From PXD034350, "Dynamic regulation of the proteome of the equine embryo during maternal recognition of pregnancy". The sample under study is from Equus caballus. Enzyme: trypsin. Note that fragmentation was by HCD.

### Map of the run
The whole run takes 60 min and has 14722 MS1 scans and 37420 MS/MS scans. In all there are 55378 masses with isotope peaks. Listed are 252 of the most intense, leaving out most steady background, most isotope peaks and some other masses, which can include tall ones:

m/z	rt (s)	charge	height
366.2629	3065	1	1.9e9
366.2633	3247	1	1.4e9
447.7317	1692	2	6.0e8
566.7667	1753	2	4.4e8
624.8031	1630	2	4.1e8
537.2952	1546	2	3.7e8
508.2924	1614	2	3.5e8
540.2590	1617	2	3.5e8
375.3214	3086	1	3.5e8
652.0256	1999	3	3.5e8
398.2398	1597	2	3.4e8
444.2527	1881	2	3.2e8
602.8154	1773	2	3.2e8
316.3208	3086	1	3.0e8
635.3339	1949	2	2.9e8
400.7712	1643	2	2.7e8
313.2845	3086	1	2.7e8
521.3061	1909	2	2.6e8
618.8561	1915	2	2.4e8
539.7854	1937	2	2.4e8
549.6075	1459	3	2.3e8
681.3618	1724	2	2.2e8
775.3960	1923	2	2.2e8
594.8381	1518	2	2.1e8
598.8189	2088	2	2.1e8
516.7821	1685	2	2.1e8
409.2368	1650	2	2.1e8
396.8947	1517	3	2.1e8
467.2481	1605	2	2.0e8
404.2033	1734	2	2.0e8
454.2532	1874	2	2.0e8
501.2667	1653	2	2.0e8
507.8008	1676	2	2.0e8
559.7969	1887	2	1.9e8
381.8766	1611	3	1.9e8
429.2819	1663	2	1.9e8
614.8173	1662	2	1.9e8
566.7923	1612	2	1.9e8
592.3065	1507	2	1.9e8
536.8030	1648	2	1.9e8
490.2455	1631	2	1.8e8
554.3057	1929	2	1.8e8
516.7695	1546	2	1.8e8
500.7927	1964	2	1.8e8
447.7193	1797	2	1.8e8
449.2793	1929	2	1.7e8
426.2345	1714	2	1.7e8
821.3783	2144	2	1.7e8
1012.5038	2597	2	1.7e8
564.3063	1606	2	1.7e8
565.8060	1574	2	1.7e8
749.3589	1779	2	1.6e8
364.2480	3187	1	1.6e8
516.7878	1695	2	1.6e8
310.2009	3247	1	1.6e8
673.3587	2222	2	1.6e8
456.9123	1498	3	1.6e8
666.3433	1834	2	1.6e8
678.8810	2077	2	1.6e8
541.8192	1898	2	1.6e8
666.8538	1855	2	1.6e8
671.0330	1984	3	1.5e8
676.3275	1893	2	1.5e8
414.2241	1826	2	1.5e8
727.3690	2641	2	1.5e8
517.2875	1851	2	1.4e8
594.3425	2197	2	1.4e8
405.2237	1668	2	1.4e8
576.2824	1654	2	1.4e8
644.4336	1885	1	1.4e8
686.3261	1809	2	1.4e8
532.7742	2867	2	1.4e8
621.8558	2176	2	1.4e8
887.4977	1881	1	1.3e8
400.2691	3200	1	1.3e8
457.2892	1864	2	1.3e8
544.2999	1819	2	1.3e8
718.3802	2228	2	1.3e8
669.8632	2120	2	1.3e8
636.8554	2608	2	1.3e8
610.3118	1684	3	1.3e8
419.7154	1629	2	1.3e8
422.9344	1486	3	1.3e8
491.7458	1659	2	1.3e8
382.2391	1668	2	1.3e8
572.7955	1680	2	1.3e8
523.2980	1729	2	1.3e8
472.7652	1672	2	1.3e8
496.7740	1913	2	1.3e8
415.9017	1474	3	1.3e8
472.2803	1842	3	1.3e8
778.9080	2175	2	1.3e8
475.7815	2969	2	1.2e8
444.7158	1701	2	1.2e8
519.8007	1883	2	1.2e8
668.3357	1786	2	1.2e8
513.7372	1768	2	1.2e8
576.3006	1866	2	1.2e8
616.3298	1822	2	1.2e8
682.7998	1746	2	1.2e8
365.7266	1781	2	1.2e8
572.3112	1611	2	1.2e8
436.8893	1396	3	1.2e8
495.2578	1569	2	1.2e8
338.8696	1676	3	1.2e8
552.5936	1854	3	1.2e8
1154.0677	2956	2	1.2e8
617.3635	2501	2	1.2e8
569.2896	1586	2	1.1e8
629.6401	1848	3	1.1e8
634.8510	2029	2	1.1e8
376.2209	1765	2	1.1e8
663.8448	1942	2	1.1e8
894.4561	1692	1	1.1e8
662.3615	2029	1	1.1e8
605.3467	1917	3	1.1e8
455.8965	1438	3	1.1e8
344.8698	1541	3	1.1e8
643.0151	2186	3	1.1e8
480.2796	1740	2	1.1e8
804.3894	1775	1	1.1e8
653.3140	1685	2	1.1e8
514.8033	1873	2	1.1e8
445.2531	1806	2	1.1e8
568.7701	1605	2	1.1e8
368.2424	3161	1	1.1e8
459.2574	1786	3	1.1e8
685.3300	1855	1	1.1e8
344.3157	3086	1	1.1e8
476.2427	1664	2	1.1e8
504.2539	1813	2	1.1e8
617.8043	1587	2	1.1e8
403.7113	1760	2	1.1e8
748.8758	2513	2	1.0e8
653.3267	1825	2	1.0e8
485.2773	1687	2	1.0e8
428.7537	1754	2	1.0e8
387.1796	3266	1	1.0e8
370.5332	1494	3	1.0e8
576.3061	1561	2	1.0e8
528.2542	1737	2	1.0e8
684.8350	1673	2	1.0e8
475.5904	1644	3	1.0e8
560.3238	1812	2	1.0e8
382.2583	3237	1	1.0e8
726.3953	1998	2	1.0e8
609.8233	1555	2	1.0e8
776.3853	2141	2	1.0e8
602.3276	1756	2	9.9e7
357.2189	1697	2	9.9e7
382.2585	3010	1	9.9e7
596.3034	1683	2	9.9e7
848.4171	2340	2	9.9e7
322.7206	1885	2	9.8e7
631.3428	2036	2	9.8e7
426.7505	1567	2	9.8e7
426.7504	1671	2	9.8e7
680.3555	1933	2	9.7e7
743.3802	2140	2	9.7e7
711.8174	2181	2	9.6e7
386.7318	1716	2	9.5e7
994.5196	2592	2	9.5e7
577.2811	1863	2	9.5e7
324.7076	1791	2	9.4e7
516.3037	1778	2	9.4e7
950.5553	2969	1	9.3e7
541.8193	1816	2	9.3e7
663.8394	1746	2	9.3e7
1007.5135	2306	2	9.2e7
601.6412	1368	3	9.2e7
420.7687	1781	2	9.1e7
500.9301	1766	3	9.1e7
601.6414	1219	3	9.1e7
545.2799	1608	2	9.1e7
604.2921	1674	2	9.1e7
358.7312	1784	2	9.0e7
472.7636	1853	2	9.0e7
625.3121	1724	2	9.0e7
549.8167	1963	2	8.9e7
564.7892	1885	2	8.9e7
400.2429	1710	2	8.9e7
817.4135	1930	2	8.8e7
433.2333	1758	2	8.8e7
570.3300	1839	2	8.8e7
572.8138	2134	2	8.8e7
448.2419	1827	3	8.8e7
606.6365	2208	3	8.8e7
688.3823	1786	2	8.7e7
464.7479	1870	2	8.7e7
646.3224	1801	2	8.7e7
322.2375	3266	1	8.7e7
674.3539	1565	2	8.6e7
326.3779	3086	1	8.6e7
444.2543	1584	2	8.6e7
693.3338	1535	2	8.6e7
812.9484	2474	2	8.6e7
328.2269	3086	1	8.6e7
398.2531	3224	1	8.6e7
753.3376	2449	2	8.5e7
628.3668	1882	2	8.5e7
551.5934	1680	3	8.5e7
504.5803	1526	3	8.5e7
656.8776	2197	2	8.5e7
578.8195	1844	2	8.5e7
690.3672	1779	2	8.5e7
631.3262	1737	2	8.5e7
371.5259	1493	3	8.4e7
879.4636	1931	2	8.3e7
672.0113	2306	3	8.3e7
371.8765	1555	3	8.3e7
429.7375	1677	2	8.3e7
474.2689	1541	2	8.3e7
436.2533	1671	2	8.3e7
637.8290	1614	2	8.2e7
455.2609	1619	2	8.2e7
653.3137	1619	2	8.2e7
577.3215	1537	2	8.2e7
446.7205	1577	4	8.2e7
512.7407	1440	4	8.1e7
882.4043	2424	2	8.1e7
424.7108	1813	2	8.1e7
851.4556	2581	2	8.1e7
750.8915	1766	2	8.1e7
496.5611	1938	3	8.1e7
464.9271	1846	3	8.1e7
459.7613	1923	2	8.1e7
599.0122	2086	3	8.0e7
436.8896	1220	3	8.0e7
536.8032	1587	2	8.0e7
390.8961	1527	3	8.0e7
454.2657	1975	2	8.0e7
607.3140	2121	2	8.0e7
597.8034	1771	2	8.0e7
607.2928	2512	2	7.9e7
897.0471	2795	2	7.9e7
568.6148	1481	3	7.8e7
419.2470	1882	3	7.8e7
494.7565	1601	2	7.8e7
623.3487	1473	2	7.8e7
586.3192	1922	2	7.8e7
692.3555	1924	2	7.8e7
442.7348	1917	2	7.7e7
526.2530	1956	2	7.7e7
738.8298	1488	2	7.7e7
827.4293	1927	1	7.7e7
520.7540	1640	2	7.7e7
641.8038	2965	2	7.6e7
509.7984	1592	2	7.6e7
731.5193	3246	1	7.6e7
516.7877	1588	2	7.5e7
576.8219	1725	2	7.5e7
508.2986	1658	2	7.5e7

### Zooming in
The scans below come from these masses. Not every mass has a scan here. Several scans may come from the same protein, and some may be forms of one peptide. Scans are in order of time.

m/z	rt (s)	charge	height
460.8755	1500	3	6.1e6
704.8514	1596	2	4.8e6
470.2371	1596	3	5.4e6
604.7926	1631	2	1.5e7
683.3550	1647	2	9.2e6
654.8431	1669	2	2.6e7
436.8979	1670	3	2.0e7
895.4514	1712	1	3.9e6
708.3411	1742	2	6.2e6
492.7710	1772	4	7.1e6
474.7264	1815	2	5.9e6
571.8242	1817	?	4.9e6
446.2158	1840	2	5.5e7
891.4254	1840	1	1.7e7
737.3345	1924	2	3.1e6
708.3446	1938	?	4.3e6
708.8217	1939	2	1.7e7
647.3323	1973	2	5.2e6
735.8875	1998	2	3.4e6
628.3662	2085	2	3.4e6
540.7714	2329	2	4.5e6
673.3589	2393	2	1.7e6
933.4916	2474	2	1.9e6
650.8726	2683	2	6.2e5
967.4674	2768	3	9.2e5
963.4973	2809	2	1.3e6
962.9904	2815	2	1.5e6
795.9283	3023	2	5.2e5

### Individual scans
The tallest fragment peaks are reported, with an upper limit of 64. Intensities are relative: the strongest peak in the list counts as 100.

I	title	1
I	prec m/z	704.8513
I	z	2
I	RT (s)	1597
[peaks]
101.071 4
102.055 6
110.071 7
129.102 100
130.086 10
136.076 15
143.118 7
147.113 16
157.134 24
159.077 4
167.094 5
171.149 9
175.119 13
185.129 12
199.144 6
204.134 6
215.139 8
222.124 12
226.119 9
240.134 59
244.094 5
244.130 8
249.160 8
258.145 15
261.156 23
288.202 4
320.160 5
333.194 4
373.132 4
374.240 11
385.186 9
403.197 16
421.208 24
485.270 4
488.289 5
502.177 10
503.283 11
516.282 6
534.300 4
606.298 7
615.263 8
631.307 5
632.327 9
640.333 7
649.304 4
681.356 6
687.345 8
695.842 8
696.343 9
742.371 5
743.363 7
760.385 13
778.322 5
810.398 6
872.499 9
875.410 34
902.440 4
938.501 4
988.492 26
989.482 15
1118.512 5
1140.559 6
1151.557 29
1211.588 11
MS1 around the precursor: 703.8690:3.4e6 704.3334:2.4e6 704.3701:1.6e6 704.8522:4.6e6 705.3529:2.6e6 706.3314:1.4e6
Possible sequences: {"EKYIDQEELNK": "99%"}
Source protein: Heat shock protein HSP 90-beta (HSP90AB1, Q9GKX8) (or a close relative)
Assignments: 101.071: immonium Q; 102.055: a1; 129.102: y1-H2O; 130.086: y1-NH3; 136.076: immonium Y; 147.113: y1; 240.134: b2-H2O; 244.094: internal DQ; 244.130: y2-NH3; 258.145: b2; 261.156: y2; 374.240: y3; 403.197: b3-H2O; 421.208: b3; 485.270: y4-H2O; 502.177: internal DQEE; 503.283: y4; 516.282: b4-H2O; 631.307: b5-H2O; 632.327: y5; 640.333: y10++; 695.842: prec-H2O++; 696.343: prec-NH3++; 742.371: y6-H2O; 743.363: y6-NH3; 760.385: y6; 875.410: y7; 988.492: y8; 1151.557: y9

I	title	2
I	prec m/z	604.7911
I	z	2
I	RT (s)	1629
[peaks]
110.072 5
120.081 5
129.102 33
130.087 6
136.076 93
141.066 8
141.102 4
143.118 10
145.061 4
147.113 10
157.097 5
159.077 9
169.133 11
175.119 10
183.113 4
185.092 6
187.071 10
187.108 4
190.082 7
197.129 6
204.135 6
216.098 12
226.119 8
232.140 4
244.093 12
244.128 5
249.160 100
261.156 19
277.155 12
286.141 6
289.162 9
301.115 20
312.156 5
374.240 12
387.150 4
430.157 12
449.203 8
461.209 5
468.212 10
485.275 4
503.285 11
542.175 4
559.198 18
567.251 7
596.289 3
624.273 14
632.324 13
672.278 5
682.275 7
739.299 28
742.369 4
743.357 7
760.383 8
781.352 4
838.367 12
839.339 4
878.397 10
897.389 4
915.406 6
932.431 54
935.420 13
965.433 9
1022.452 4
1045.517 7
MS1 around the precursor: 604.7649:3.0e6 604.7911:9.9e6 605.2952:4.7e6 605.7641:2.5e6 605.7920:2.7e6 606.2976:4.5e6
Compared with scan 1, this peptide measures about 200.12 Da lighter. Recurring here: scan 1's y1, y2, y3, y4, y5 and y6.
Possible sequences: {"YID(cam)QEELNK": "90%"}
Source protein: Heat shock protein HSP 90-beta (HSP90AB1, Q9GKX8) (or a close relative)
Assignments: 129.102: y1-H2O; 130.087: y1-NH3; 136.076: immonium Y; 147.113: y1; 244.128: y2-NH3; 249.160: a2; 261.156: y2; 277.155: b2; 286.141: internal ID(cam); 301.115: internal D(cam)Q; 374.240: y3; 387.150: internal QEE; 430.157: internal D(cam)QE; 449.203: b3; 485.275: y4-H2O; 503.285: y4; 559.198: internal D(cam)QEE; 632.324: y5; 742.369: y6-H2O; 743.357: y6-NH3; 760.383: y6; 915.406: y7-NH3; 932.431: y7; 1045.517: y8

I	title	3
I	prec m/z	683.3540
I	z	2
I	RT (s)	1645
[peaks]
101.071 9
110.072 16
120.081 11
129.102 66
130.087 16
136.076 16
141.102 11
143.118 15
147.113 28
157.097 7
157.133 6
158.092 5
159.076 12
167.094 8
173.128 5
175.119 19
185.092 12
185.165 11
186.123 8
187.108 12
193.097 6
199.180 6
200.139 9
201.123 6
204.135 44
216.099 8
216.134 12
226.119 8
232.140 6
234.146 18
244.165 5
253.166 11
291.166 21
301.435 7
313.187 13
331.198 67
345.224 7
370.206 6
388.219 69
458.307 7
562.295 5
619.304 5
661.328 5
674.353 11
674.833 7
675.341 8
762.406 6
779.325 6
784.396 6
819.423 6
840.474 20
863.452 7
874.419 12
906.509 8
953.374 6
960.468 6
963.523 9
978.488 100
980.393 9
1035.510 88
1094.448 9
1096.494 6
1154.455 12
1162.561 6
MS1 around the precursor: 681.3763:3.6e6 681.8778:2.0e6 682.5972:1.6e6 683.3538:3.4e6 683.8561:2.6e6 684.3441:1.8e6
Possible sequences: {"IRYESLTD(cam)PSK": "65%"}
Source protein: Heat shock protein HSP 90-beta (HSP90AB1, Q9GKX8) (or a close relative), if the peptide is right
Assignments: 129.102: y1-H2O; 130.087: y1-NH3; 136.076: immonium Y; 147.113: y1; 216.134: y2-H2O; 234.146: y2; 253.166: b2-NH3; 313.187: y3-H2O; 331.198: y3; 562.295: b4; 674.353: prec-H2O++; 674.833: prec-NH3++; 675.341: prec-NH3++ isotope; 762.406: b6; 863.452: b7; 1035.510: b8; 1096.494: y9

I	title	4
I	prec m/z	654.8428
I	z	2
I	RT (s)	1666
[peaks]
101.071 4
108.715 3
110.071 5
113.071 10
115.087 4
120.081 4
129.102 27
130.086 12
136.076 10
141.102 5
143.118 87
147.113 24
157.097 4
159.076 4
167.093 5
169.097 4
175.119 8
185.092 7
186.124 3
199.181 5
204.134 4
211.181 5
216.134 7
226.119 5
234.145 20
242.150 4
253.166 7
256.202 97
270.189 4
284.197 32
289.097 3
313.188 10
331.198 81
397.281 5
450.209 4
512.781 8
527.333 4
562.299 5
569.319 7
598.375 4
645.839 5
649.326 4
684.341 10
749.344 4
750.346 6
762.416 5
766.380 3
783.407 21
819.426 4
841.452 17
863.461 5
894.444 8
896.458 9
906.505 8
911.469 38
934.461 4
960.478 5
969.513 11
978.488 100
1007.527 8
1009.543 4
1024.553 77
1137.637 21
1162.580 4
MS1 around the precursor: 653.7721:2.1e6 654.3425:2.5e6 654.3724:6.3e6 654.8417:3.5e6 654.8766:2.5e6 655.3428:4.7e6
Possible sequences: {"IRYESLTDPSK": "99%"}
Source protein: Heat shock protein HSP 90-beta (HSP90AB1, Q9GKX8) (or a close relative)
Assignments: 129.102: y1-H2O; 130.086: y1-NH3; 136.076: immonium Y; 147.113: y1; 216.134: y2-H2O; 234.145: y2; 253.166: b2-NH3; 313.188: y3-H2O; 331.198: y3; 562.299: b4; 645.839: prec-H2O++; 649.326: b5; 762.416: b6; 863.461: b7; 960.478: b8-H2O; 978.488: b8; 1162.580: b10

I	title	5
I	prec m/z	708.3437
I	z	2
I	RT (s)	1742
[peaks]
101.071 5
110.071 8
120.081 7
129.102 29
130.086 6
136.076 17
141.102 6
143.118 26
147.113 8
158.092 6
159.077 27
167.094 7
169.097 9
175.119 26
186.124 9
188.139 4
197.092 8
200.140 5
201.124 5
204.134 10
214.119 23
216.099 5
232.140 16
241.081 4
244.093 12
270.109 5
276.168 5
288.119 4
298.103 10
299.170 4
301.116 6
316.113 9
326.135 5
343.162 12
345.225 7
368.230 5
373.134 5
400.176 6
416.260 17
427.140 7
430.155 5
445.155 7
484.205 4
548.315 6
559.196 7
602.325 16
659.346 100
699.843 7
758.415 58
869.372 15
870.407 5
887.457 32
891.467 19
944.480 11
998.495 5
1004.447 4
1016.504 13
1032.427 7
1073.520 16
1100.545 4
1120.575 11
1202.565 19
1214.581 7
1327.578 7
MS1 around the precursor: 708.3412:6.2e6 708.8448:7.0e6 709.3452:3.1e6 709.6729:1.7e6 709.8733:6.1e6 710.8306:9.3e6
Possible sequences: {"VNEE(cam)EVGGEALGR": "50%", "VNEEE(cam)VGGEALGR": "15%", "VNE(cam)EEVGGEALGR": "10%"}
Source protein: Hemoglobin subunit beta (HBB, P02062) (or a close relative), if the peptide is right
Assignments (top candidate): 158.092: y1-NH3; 175.119: y1; 186.124: a2; 197.092: b2-NH3; 214.119: b2; 216.099: internal NE-CO; 232.140: y2; 244.093: internal NE; 288.119: internal EE(cam)-CO; 298.103: internal EE(cam)-H2O; 316.113: internal EE(cam); 326.135: b3-NH3; 343.162: b3; 345.225: y3; 416.260: y4; 430.155: internal NEE(cam); 445.155: internal EE(cam)E; 559.196: internal NEE(cam)E; 602.325: y6; 659.346: y7; 758.415: y8; 887.457: y9; 1073.520: y10; 1202.565: y11

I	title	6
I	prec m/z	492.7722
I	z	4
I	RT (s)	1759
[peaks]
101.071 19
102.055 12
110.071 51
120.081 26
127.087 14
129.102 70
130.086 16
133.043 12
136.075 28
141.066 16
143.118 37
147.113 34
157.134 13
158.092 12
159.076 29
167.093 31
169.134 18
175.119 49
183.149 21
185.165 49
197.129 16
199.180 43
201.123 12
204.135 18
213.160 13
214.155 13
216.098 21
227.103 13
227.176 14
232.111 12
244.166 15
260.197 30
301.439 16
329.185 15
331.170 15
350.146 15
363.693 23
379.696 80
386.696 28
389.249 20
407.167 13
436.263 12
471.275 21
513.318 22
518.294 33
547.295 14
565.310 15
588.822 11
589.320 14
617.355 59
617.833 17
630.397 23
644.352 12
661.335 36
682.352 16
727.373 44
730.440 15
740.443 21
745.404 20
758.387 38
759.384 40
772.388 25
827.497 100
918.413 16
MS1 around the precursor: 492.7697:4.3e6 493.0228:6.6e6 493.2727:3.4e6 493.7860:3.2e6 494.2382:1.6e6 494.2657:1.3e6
Possible sequences: {"KH(cam)LEINPDHPIVETLR": "65%"}
Source protein: Heat shock protein HSP 90-beta (HSP90AB1, Q9GKX8), if the peptide is right
Assignments: 102.055: immonium E; 110.071: immonium H; 158.092: y1-NH3; 175.119: y1; 350.146: internal PDH; 389.249: y3; 436.263: b3; 518.294: y4; 547.295: b4-H2O; 565.310: b4; 588.822: y10++; 589.320: y10++ isotope; 617.355: y5; 730.440: y6; 758.387: y13-NH3++; 827.497: y7

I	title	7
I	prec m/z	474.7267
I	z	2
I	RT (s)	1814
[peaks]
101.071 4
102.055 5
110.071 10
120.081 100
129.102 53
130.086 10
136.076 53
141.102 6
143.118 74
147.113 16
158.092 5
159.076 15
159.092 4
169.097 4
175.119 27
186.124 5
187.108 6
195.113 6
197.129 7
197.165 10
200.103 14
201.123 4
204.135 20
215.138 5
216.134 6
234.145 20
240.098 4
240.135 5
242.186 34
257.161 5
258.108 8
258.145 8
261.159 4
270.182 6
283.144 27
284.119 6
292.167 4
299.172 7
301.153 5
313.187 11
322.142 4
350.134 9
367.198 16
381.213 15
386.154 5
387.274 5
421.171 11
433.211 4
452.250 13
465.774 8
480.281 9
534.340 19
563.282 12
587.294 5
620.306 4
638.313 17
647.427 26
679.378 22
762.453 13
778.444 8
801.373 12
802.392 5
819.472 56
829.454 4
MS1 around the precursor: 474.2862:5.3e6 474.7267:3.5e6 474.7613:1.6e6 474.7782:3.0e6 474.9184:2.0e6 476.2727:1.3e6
Possible sequences: {"FYE(cam)AFSK": "65%", "FYEQFSK": "25%"}
Source protein: Heat shock protein HSP 90-beta (HSP90AB1, Q9GKX8), if the peptide is right
Assignments (top candidate): 120.081: immonium F; 129.102: y1-H2O; 130.086: y1-NH3; 136.076: immonium Y; 147.113: y1; 216.134: y2-H2O; 234.145: y2; 283.144: a2; 381.213: y3; 421.171: internal YE(cam)A; 452.250: y4; 620.306: y5-H2O; 638.313: y5; 801.373: y6

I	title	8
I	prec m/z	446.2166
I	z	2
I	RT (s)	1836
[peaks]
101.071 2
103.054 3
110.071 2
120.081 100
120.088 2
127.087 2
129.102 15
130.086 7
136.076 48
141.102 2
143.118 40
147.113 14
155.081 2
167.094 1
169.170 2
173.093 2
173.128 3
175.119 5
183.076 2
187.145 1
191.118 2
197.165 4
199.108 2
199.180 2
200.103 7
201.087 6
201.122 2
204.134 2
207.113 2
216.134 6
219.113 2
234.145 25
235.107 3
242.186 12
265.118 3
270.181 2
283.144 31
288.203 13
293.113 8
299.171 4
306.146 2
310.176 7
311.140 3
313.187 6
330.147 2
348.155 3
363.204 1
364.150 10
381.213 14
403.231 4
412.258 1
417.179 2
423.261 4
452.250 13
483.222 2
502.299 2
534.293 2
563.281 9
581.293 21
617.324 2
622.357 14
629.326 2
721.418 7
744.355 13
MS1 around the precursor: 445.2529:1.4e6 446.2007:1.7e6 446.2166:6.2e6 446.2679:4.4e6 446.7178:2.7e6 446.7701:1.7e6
Possible sequences: {"FYEAFSK": "99%"}
Source protein: Heat shock protein HSP 90-beta (HSP90AB1, Q9GKX8)
Assignments: 120.081: immonium F; 129.102: y1-H2O; 130.086: y1-NH3; 136.076: immonium Y; 147.113: y1; 173.093: internal EA-CO; 183.076: internal EA-H2O; 191.118: internal AF-CO; 201.087: internal EA; 207.113: internal FS-CO; 216.134: y2-H2O; 219.113: internal AF; 234.145: y2; 235.107: internal FS; 265.118: internal YE-CO; 283.144: a2; 293.113: internal YE; 306.146: internal AFS; 311.140: b2; 330.147: internal EAF-H2O; 348.155: internal EAF; 363.204: y3-H2O; 364.150: internal YEA; 381.213: y3; 452.250: y4; 563.281: y5-H2O; 581.293: y5; 744.355: y6

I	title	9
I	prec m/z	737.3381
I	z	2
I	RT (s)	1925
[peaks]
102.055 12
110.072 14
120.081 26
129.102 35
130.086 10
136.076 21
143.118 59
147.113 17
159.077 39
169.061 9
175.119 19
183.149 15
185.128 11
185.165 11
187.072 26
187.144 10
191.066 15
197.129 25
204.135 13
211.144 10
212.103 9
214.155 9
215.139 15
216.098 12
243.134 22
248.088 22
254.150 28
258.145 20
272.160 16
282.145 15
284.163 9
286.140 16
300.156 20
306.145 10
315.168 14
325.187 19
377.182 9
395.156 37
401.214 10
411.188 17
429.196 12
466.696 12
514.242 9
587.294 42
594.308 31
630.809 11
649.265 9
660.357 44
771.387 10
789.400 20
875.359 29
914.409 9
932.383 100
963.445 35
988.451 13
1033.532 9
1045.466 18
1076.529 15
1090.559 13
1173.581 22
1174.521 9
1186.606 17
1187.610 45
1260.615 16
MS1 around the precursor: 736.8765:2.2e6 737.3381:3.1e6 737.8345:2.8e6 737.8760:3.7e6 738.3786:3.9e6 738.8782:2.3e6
Possible sequences: {"EGLELPE(cam)DEEEK": "35%"}
Source protein: Heat shock protein HSP 90-beta (HSP90AB1, Q9GKX8) (or a close relative), if the peptide is right
Assignments: 102.055: a1; 129.102: y1-H2O; 130.086: y1-NH3; 147.113: y1; 159.077: a2; 169.061: b2-H2O; 187.072: b2; 258.145: y2-H2O; 272.160: a3; 282.145: b3-H2O; 300.156: b3; 411.188: b4-H2O; 429.196: b4; 466.696: y7++; 649.265: y5; 932.383: y7; 1045.466: y8; 1174.521: y9

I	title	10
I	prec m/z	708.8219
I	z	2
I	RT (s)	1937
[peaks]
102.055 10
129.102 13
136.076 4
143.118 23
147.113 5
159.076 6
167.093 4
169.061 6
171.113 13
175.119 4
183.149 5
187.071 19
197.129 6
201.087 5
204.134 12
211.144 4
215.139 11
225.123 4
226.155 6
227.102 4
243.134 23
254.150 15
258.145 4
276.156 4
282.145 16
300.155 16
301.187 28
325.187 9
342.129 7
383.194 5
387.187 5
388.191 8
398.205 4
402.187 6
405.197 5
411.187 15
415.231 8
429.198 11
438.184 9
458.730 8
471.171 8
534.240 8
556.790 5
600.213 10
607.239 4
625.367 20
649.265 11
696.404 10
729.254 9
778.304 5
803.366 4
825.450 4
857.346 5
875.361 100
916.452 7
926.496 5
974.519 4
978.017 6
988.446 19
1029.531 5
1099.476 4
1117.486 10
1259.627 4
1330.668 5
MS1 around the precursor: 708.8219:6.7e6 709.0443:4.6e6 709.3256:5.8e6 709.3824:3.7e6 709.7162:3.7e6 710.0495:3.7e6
Possible sequences: {"EGLELPEDEEEK": "99%"}
Source protein: Heat shock protein HSP 90-beta (HSP90AB1, Q9GKX8) (or a close relative)
Assignments: 102.055: a1; 129.102: y1-H2O; 143.118: internal GL-CO; 147.113: y1; 159.076: a2; 169.061: b2-H2O; 171.113: internal GL; 183.149: internal LP-CO; 187.071: b2; 211.144: internal LP; 215.139: internal LE-CO; 225.123: internal LE-H2O; 227.102: internal PE; 243.134: internal LE; 258.145: y2-H2O; 276.156: y2; 282.145: b3-H2O; 300.155: b3; 342.129: internal PED; 387.187: y3-H2O; 405.197: y3; 411.187: b4-H2O; 429.198: b4; 438.184: y7++; 471.171: internal PEDE; 534.240: y4; 600.213: internal PEDEE; 649.265: y5; 729.254: internal PEDEEE; 778.304: y6; 857.346: y7-H2O; 875.361: y7; 988.446: y8; 1099.476: y9-H2O; 1117.486: y9

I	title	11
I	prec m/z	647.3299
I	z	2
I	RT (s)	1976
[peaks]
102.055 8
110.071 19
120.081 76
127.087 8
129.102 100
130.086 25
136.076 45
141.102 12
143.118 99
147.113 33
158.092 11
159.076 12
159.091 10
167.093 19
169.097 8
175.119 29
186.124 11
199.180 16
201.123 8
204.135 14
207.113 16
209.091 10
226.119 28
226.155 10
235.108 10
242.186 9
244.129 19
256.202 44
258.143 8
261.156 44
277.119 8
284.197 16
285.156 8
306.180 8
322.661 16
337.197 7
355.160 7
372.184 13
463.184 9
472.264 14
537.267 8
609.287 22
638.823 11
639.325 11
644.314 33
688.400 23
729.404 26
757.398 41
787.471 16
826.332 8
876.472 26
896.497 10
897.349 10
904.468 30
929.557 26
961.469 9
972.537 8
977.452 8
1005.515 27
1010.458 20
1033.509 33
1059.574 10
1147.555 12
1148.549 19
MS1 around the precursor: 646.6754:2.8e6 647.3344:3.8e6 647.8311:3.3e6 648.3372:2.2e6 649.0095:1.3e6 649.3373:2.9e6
Possible sequences: {"RAPFD(cam)LFENK": "75%", "(cam)-RAPFDLFENK": "10%"}
Source protein: Heat shock protein HSP 90-beta (HSP90AB1, Q9GKX8)
Assignments (top candidate): 102.055: immonium E; 120.081: immonium F; 129.102: y1-H2O; 130.086: y1-NH3; 147.113: y1; 244.129: y2-NH3; 261.156: y2; 322.661: b5++; 372.184: y3-H2O; 472.264: b4; 537.267: y4; 638.823: prec-NH3++; 639.325: prec-NH3++ isotope; 644.314: b5; 729.404: a6; 757.398: b6; 876.472: a7; 904.468: b7; 1005.515: a8; 1033.509: b8; 1147.555: b9

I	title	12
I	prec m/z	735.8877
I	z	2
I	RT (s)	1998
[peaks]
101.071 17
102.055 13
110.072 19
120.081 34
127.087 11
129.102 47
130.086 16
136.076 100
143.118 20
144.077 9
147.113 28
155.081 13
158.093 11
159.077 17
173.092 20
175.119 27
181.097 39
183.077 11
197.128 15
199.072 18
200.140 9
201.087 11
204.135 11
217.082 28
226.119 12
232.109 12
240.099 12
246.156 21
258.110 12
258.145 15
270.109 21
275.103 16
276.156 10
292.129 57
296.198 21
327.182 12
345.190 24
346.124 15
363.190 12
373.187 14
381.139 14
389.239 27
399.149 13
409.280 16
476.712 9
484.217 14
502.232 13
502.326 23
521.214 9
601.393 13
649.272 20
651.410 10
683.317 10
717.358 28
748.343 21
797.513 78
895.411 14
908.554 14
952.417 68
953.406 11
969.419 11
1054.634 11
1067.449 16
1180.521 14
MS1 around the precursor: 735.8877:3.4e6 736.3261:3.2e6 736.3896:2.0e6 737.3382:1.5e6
Possible sequences: {"EASEEQPVVILEK": "99%"}
Source protein: Nuclear autoantigenic sperm protein (NASP, A0A5F5PSF2)
Assignments: 101.071: immonium Q; 102.055: a1; 129.102: y1-H2O; 130.086: y1-NH3; 147.113: y1; 173.092: a2; 183.077: b2-H2O; 201.087: b2; 258.145: y2-H2O; 270.109: b3-H2O; 276.156: y2; 296.198: internal PVV; 346.124: internal SEE; 389.239: y3; 399.149: b4-H2O; 409.280: internal PVVI; 502.326: y4; 601.393: y5; 651.410: internal PVVILE; 797.513: y7

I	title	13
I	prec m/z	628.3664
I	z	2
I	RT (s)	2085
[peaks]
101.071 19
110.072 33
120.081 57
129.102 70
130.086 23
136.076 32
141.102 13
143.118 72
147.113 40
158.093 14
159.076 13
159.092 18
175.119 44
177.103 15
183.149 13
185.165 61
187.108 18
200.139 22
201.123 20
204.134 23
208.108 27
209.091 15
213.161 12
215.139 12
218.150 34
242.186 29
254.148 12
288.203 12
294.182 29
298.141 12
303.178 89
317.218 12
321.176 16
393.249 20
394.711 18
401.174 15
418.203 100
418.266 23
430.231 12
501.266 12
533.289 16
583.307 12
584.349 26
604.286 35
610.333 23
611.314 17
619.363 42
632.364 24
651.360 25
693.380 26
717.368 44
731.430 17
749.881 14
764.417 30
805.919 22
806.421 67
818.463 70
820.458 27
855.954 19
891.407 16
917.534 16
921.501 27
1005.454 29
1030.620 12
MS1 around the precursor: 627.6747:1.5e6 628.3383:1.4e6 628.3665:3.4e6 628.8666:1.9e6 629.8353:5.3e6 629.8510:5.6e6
Possible sequences: {"QPLVSVVDTVAK": "99%"}
Source protein: V-type proton ATPase subunit C (ATP6V1C2, A0A3Q2KR86)
Assignments: 101.071: a1; 129.102: y1-H2O; 130.086: y1-NH3; 147.113: y1; 200.139: y2-H2O; 201.123: y2-NH3; 208.108: b2-H2O; 209.091: b2-NH3; 218.150: y2; 317.218: y3; 418.266: y4; 533.289: y5; 619.363: prec-H2O++; 632.364: y6; 731.430: y7; 818.463: y8; 820.458: b8-H2O; 917.534: y9; 921.501: b9-H2O; 1030.620: y10

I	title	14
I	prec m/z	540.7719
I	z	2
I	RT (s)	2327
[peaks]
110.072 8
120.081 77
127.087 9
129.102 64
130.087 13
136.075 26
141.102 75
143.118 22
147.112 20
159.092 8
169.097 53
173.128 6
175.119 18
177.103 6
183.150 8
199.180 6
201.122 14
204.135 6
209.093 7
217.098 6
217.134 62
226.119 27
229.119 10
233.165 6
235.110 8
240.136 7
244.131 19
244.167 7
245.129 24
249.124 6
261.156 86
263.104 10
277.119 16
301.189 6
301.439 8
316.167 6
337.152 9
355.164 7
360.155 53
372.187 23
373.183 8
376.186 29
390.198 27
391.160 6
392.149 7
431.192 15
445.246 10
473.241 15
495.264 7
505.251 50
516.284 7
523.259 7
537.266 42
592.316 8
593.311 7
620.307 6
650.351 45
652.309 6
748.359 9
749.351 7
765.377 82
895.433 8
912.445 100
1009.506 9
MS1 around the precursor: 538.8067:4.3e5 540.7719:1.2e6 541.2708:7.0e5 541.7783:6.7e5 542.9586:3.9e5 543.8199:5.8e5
Possible sequences: {"APFDLFENK": "99%"}
Source protein: Heat shock protein HSP 90-beta (HSP90AB1, Q9GKX8)
Assignments: 120.081: immonium F; 129.102: y1-H2O; 130.087: y1-NH3; 141.102: a2; 147.112: y1; 169.097: b2; 201.122: internal DL-CO; 217.134: internal PF-CO; 229.119: internal DL; 235.110: internal FD-CO; 244.131: y2-NH3; 245.129: internal PF; 249.124: internal FE-CO; 261.156: y2; 263.104: internal FD; 277.119: internal FE; 316.167: b3; 360.155: internal PFD; 372.187: y3-H2O; 376.186: internal FDL; 390.198: y3; 391.160: internal FEN; 431.192: b4; 473.241: internal PFDL; 505.251: y8++; 537.266: y4; 620.307: internal PFDLF; 650.351: y5; 749.351: internal PFDLFE; 765.377: y6; 912.445: y7; 1009.506: y8

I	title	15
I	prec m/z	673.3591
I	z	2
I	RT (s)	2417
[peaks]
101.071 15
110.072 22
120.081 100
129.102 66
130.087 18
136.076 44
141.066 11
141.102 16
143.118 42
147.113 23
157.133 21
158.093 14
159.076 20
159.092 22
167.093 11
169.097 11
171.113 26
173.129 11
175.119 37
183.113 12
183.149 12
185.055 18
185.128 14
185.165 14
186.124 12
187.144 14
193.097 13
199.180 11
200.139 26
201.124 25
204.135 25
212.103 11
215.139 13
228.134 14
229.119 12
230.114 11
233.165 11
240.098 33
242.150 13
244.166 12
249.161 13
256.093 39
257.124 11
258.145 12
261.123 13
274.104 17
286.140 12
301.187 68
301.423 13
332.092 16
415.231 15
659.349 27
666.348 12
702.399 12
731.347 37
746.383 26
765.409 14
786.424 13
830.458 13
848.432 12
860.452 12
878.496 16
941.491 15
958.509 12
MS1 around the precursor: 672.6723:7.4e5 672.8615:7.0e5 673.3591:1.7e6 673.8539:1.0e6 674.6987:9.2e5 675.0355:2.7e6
Possible sequences: {"DSALQQLEALEK isolated at M+1": "85%"}
Source protein: Nuclear mitotic apparatus protein 1 (NUMA1, A0A9L0S6T0)
Assignments: 101.071: immonium Q; 129.102: y1-H2O; 130.087: y1-NH3; 147.113: y1; 185.055: b2-H2O; 256.093: b3-H2O; 258.145: y2-H2O; 274.104: b3; 702.399: y6; 830.458: y7; 941.491: y8-NH3; 958.509: y8

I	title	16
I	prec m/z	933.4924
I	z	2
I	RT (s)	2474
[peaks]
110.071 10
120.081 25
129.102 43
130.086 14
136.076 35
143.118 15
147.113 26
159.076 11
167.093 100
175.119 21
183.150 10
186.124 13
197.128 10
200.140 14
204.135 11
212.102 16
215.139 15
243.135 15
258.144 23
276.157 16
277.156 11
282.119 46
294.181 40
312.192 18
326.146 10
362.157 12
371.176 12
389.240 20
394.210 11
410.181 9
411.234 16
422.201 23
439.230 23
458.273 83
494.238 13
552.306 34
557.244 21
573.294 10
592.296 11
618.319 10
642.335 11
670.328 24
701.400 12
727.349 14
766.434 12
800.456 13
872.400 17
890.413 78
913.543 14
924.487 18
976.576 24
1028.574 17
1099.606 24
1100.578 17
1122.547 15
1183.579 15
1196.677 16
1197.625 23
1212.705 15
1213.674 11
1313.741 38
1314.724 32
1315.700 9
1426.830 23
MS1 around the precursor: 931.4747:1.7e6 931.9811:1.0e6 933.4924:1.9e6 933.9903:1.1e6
Possible sequences: {"H(cam)SQFIGYPITLYLEK": "60%", "(cam)-HSQFIGYPITLYLEK": "5%"}
Source protein: Heat shock protein HSP 90-beta (HSP90AB1, Q9GKX8), if the peptide is right
Assignments (top candidate): 110.071: immonium H; 120.081: immonium F; 129.102: y1-H2O; 130.086: y1-NH3; 136.076: immonium Y; 147.113: y1; 167.093: a1; 197.128: internal IT-H2O; 215.139: internal IT; 243.135: internal LE; 258.144: y2-H2O; 276.157: y2; 277.156: internal LY; 282.119: b2; 294.181: internal PIT-H2O; 312.192: internal PIT; 389.240: y3; 410.181: b3; 494.238: b8++; 552.306: y4; 557.244: b4; 592.296: b10-H2O++; 642.335: a5; 670.328: b5; 727.349: b6; 766.434: y6; 872.400: b7-H2O; 890.413: b7; 924.487: prec-H2O++; 976.576: y8; 1183.579: b10-H2O; 1196.677: y10

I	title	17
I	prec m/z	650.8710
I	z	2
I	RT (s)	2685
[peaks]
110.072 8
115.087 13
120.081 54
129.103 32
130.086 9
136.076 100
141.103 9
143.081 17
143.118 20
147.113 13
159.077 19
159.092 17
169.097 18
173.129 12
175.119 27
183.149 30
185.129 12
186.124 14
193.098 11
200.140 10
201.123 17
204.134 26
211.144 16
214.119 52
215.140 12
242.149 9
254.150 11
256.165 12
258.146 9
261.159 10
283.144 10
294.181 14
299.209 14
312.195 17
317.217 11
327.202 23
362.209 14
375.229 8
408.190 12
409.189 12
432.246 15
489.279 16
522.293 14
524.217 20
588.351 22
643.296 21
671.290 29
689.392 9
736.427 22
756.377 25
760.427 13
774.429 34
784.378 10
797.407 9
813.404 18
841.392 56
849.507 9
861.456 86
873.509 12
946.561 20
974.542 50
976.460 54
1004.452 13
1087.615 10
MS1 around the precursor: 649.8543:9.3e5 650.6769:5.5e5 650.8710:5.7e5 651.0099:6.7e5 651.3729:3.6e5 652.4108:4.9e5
Possible sequences: {"AAALLSWVNSLR": "99%"}
Source protein: Nuclear mitotic apparatus protein 1 (NUMA1, A0A9L0S6T0)
Assignments: 115.087: a2; 143.081: b2; 159.092: immonium W; 175.119: y1; 186.124: a3; 214.119: b3; 256.165: internal AAL; 299.209: a4; 327.202: b4; 489.279: y4; 588.351: y5; 774.429: y6; 861.456: y7; 974.542: y8

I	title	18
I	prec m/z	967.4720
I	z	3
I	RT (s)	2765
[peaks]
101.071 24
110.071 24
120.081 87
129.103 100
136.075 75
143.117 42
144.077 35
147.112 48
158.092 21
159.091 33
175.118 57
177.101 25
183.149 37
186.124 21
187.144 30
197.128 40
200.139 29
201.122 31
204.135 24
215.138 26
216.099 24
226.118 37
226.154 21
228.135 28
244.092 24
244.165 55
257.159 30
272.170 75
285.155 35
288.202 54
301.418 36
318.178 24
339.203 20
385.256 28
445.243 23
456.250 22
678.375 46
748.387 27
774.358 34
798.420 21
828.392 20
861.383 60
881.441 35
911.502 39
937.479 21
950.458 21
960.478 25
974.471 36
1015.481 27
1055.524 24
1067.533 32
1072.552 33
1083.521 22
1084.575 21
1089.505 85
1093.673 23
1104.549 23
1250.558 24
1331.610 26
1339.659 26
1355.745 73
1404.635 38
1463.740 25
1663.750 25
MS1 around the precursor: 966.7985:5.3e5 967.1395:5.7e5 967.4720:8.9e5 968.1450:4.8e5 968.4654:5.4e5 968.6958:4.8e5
Possible sequences: {"TPGNLPTSLEGLSN(deam)LTDVDLSC(cam)NDLPR isolated at M+1": "75%", "TPGNLPTSLEGLSNLTDVDLSC(cam)NDLPR isolated at M+2": "10%", "TPGN(deam)LPTSLEGLSNLTDVDLSC(cam)NDLPR isolated at M+1": "5%"}
Source protein: FLII actin remodeling protein (FLII, A0A9L0QYJ1)
Assignments (top candidate): 158.092: y1-NH3; 175.118: y1; 228.135: a3; 272.170: y2; 285.155: internal GNL; 385.256: y3; 774.358: y6; 861.383: y7; 974.471: y8; 1067.533: b11; 1089.505: y9; 1404.635: y12

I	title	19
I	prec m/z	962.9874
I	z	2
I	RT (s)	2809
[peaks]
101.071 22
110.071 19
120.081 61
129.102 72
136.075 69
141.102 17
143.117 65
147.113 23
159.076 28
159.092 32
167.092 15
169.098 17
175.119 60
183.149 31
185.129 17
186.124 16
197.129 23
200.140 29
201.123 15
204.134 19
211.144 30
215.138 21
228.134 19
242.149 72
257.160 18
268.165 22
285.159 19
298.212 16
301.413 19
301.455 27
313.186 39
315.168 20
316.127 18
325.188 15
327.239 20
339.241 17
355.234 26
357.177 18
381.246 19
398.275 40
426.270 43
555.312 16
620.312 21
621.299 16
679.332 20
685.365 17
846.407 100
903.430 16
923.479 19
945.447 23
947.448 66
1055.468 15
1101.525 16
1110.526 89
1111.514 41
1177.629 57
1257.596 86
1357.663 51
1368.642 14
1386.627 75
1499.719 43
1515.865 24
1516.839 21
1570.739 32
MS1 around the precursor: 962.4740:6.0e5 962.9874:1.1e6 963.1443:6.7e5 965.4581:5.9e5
Possible sequences: {"AGLLALEFYTPETASWR": "90%"}
Source protein: Dipeptidyl peptidase 3 (DPP3, F6TNY4)
Assignments: 101.071: a2; 120.081: immonium F; 136.075: immonium Y; 159.076: internal AS; 159.092: immonium W; 175.119: y1; 185.129: internal LA; 242.149: b3; 298.212: internal LLA; 327.239: a4; 355.234: b4; 398.275: a5; 426.270: b5; 620.312: y5; 846.407: y7; 947.448: y8; 1110.526: y9; 1257.596: y10; 1368.642: y11-H2O; 1386.627: y11; 1499.719: y12; 1570.739: y13

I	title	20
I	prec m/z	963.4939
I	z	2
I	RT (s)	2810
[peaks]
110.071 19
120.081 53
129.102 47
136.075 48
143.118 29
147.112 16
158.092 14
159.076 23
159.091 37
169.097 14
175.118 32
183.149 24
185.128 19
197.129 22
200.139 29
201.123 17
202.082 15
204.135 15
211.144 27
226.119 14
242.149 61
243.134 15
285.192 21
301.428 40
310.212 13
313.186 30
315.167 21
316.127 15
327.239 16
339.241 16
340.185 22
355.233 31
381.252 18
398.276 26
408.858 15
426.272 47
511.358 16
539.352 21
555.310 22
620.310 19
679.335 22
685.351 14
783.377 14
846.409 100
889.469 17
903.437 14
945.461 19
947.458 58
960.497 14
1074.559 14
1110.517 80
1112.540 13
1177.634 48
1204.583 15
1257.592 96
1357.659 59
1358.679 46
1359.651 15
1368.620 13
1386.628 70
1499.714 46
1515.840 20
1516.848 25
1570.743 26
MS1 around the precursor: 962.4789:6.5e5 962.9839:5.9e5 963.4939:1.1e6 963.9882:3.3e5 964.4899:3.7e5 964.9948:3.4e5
Possible sequences: {"AGLLALEFYTPETASWR isolated at M+1": "99%"}
Source protein: Dipeptidyl peptidase 3 (DPP3, F6TNY4)
Assignments: 120.081: immonium F; 136.075: immonium Y; 158.092: y1-NH3; 159.076: internal AS; 159.091: immonium W; 175.118: y1; 185.128: internal LA; 242.149: b3; 243.134: internal LE; 327.239: a4; 355.233: b4; 398.276: a5; 426.272: b5; 511.358: a6; 539.352: b6; 620.310: y5; 846.409: y7; 947.458: y8; 1110.517: y9; 1257.592: y10; 1368.620: y11-H2O; 1386.628: y11; 1499.714: y12; 1570.743: y13

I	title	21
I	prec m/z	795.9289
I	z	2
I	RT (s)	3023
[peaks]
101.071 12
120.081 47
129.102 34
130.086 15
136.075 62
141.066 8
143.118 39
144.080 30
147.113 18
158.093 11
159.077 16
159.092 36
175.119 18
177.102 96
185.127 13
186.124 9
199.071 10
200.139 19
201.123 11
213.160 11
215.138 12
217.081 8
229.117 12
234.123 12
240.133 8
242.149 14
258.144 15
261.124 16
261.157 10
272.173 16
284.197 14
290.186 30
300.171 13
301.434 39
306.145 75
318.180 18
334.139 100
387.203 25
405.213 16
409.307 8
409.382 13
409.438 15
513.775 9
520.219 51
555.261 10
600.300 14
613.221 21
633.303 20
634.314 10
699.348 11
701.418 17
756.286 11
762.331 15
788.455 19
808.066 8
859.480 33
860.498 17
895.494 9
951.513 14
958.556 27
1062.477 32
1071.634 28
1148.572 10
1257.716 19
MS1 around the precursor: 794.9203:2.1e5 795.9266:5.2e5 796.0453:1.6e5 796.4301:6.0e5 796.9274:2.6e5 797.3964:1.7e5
Possible sequences: {"(cam)-FEWLVASAEQLLK": "45%", "FE(cam)WLVASAEQLLK": "25%"}
Source protein: Dipeptidyl peptidase 3 (DPP3, F6TNY4), if the peptide is right
Assignments (top candidate): 101.071: immonium Q; 120.081: immonium F; 129.102: y1-H2O; 130.086: y1-NH3; 141.066: internal AS-H2O; 147.113: y1; 159.077: internal AS; 159.092: immonium W; 177.102: a1; 213.160: internal LV; 240.133: internal VAS-H2O; 242.149: internal QL; 258.144: internal VAS; 272.173: internal WL-CO; 284.197: internal LVA; 300.171: internal WL; 306.145: a2; 334.139: b2; 520.219: b3; 633.303: b4; 701.418: y6; 788.455: y7; 859.480: y8; 958.556: y9; 1071.634: y10; 1257.716: y11

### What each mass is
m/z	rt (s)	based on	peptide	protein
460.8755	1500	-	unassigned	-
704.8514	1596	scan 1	EKYIDQEELNK	HSP90AB1 (or a close relative)
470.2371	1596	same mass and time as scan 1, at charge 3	EKYIDQEELNK	HSP90AB1 (or a close relative)
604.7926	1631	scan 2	YID(cam)QEELNK	HSP90AB1 (or a close relative)
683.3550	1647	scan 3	IRYESLTD(cam)PSK (uncertain)	HSP90AB1 (or a close relative), if the peptide is right
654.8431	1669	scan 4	IRYESLTDPSK	HSP90AB1 (or a close relative)
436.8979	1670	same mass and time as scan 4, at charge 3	IRYESLTDPSK	HSP90AB1 (or a close relative)
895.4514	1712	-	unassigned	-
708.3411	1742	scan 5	VNEE(cam)EVGGEALGR (only a guess)	HBB (or a close relative), if the peptide is right
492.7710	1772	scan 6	KH(cam)LEINPDHPIVETLR (uncertain)	HSP90AB1, if the peptide is right
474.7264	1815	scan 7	FYE(cam)AFSK (uncertain)	HSP90AB1, if the peptide is right
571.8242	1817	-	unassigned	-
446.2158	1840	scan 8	FYEAFSK	HSP90AB1
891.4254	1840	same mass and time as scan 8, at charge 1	FYEAFSK	HSP90AB1
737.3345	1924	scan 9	EGLELPE(cam)DEEEK (only a guess)	HSP90AB1 (or a close relative), if the peptide is right
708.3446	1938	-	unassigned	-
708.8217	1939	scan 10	EGLELPEDEEEK	HSP90AB1 (or a close relative)
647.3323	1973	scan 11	RAPFD(cam)LFENK (site uncertain)	HSP90AB1
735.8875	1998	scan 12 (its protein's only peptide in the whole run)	EASEEQPVVILEK	NASP (rests on one peptide)
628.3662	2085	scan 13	QPLVSVVDTVAK	ATP6V1C2
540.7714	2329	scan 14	APFDLFENK	HSP90AB1
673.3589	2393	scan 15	DSALQQLEALEK isolated at M+1	NUMA1
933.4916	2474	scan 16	H(cam)SQFIGYPITLYLEK (uncertain)	HSP90AB1, if the peptide is right
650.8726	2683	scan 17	AAALLSWVNSLR	NUMA1
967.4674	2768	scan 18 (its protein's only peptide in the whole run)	TPGNLPTSLEGLSN(deam)LTDVDLSC(cam)NDLPR isolated at M+1 (uncertain)	FLII (rests on one peptide)
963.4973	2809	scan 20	AGLLALEFYTPETASWR isolated at M+1	DPP3
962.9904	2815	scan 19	AGLLALEFYTPETASWR	DPP3
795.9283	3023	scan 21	(cam)-FEWLVASAEQLLK (only a guess)	DPP3, if the peptide is right

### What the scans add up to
- Scans 1, 2, 4, 8, 10, 11 and 14: 7 peptides of Heat shock protein HSP 90-beta (HSP90AB1, Q9GKX8). These scans cover residues 54-64, 274-284, 338-347, 429-435 and 539-550 of its 724 residues. 4 of the peptides could also come from a close relative. Scans 3, 6, 7, 9 and 16 may belong here too.
- Scans 15 and 17: 2 peptides of Nuclear mitotic apparatus protein 1 (NUMA1, A0A9L0S6T0). These scans cover residues 8-19 and 599-610 of its 2161 residues.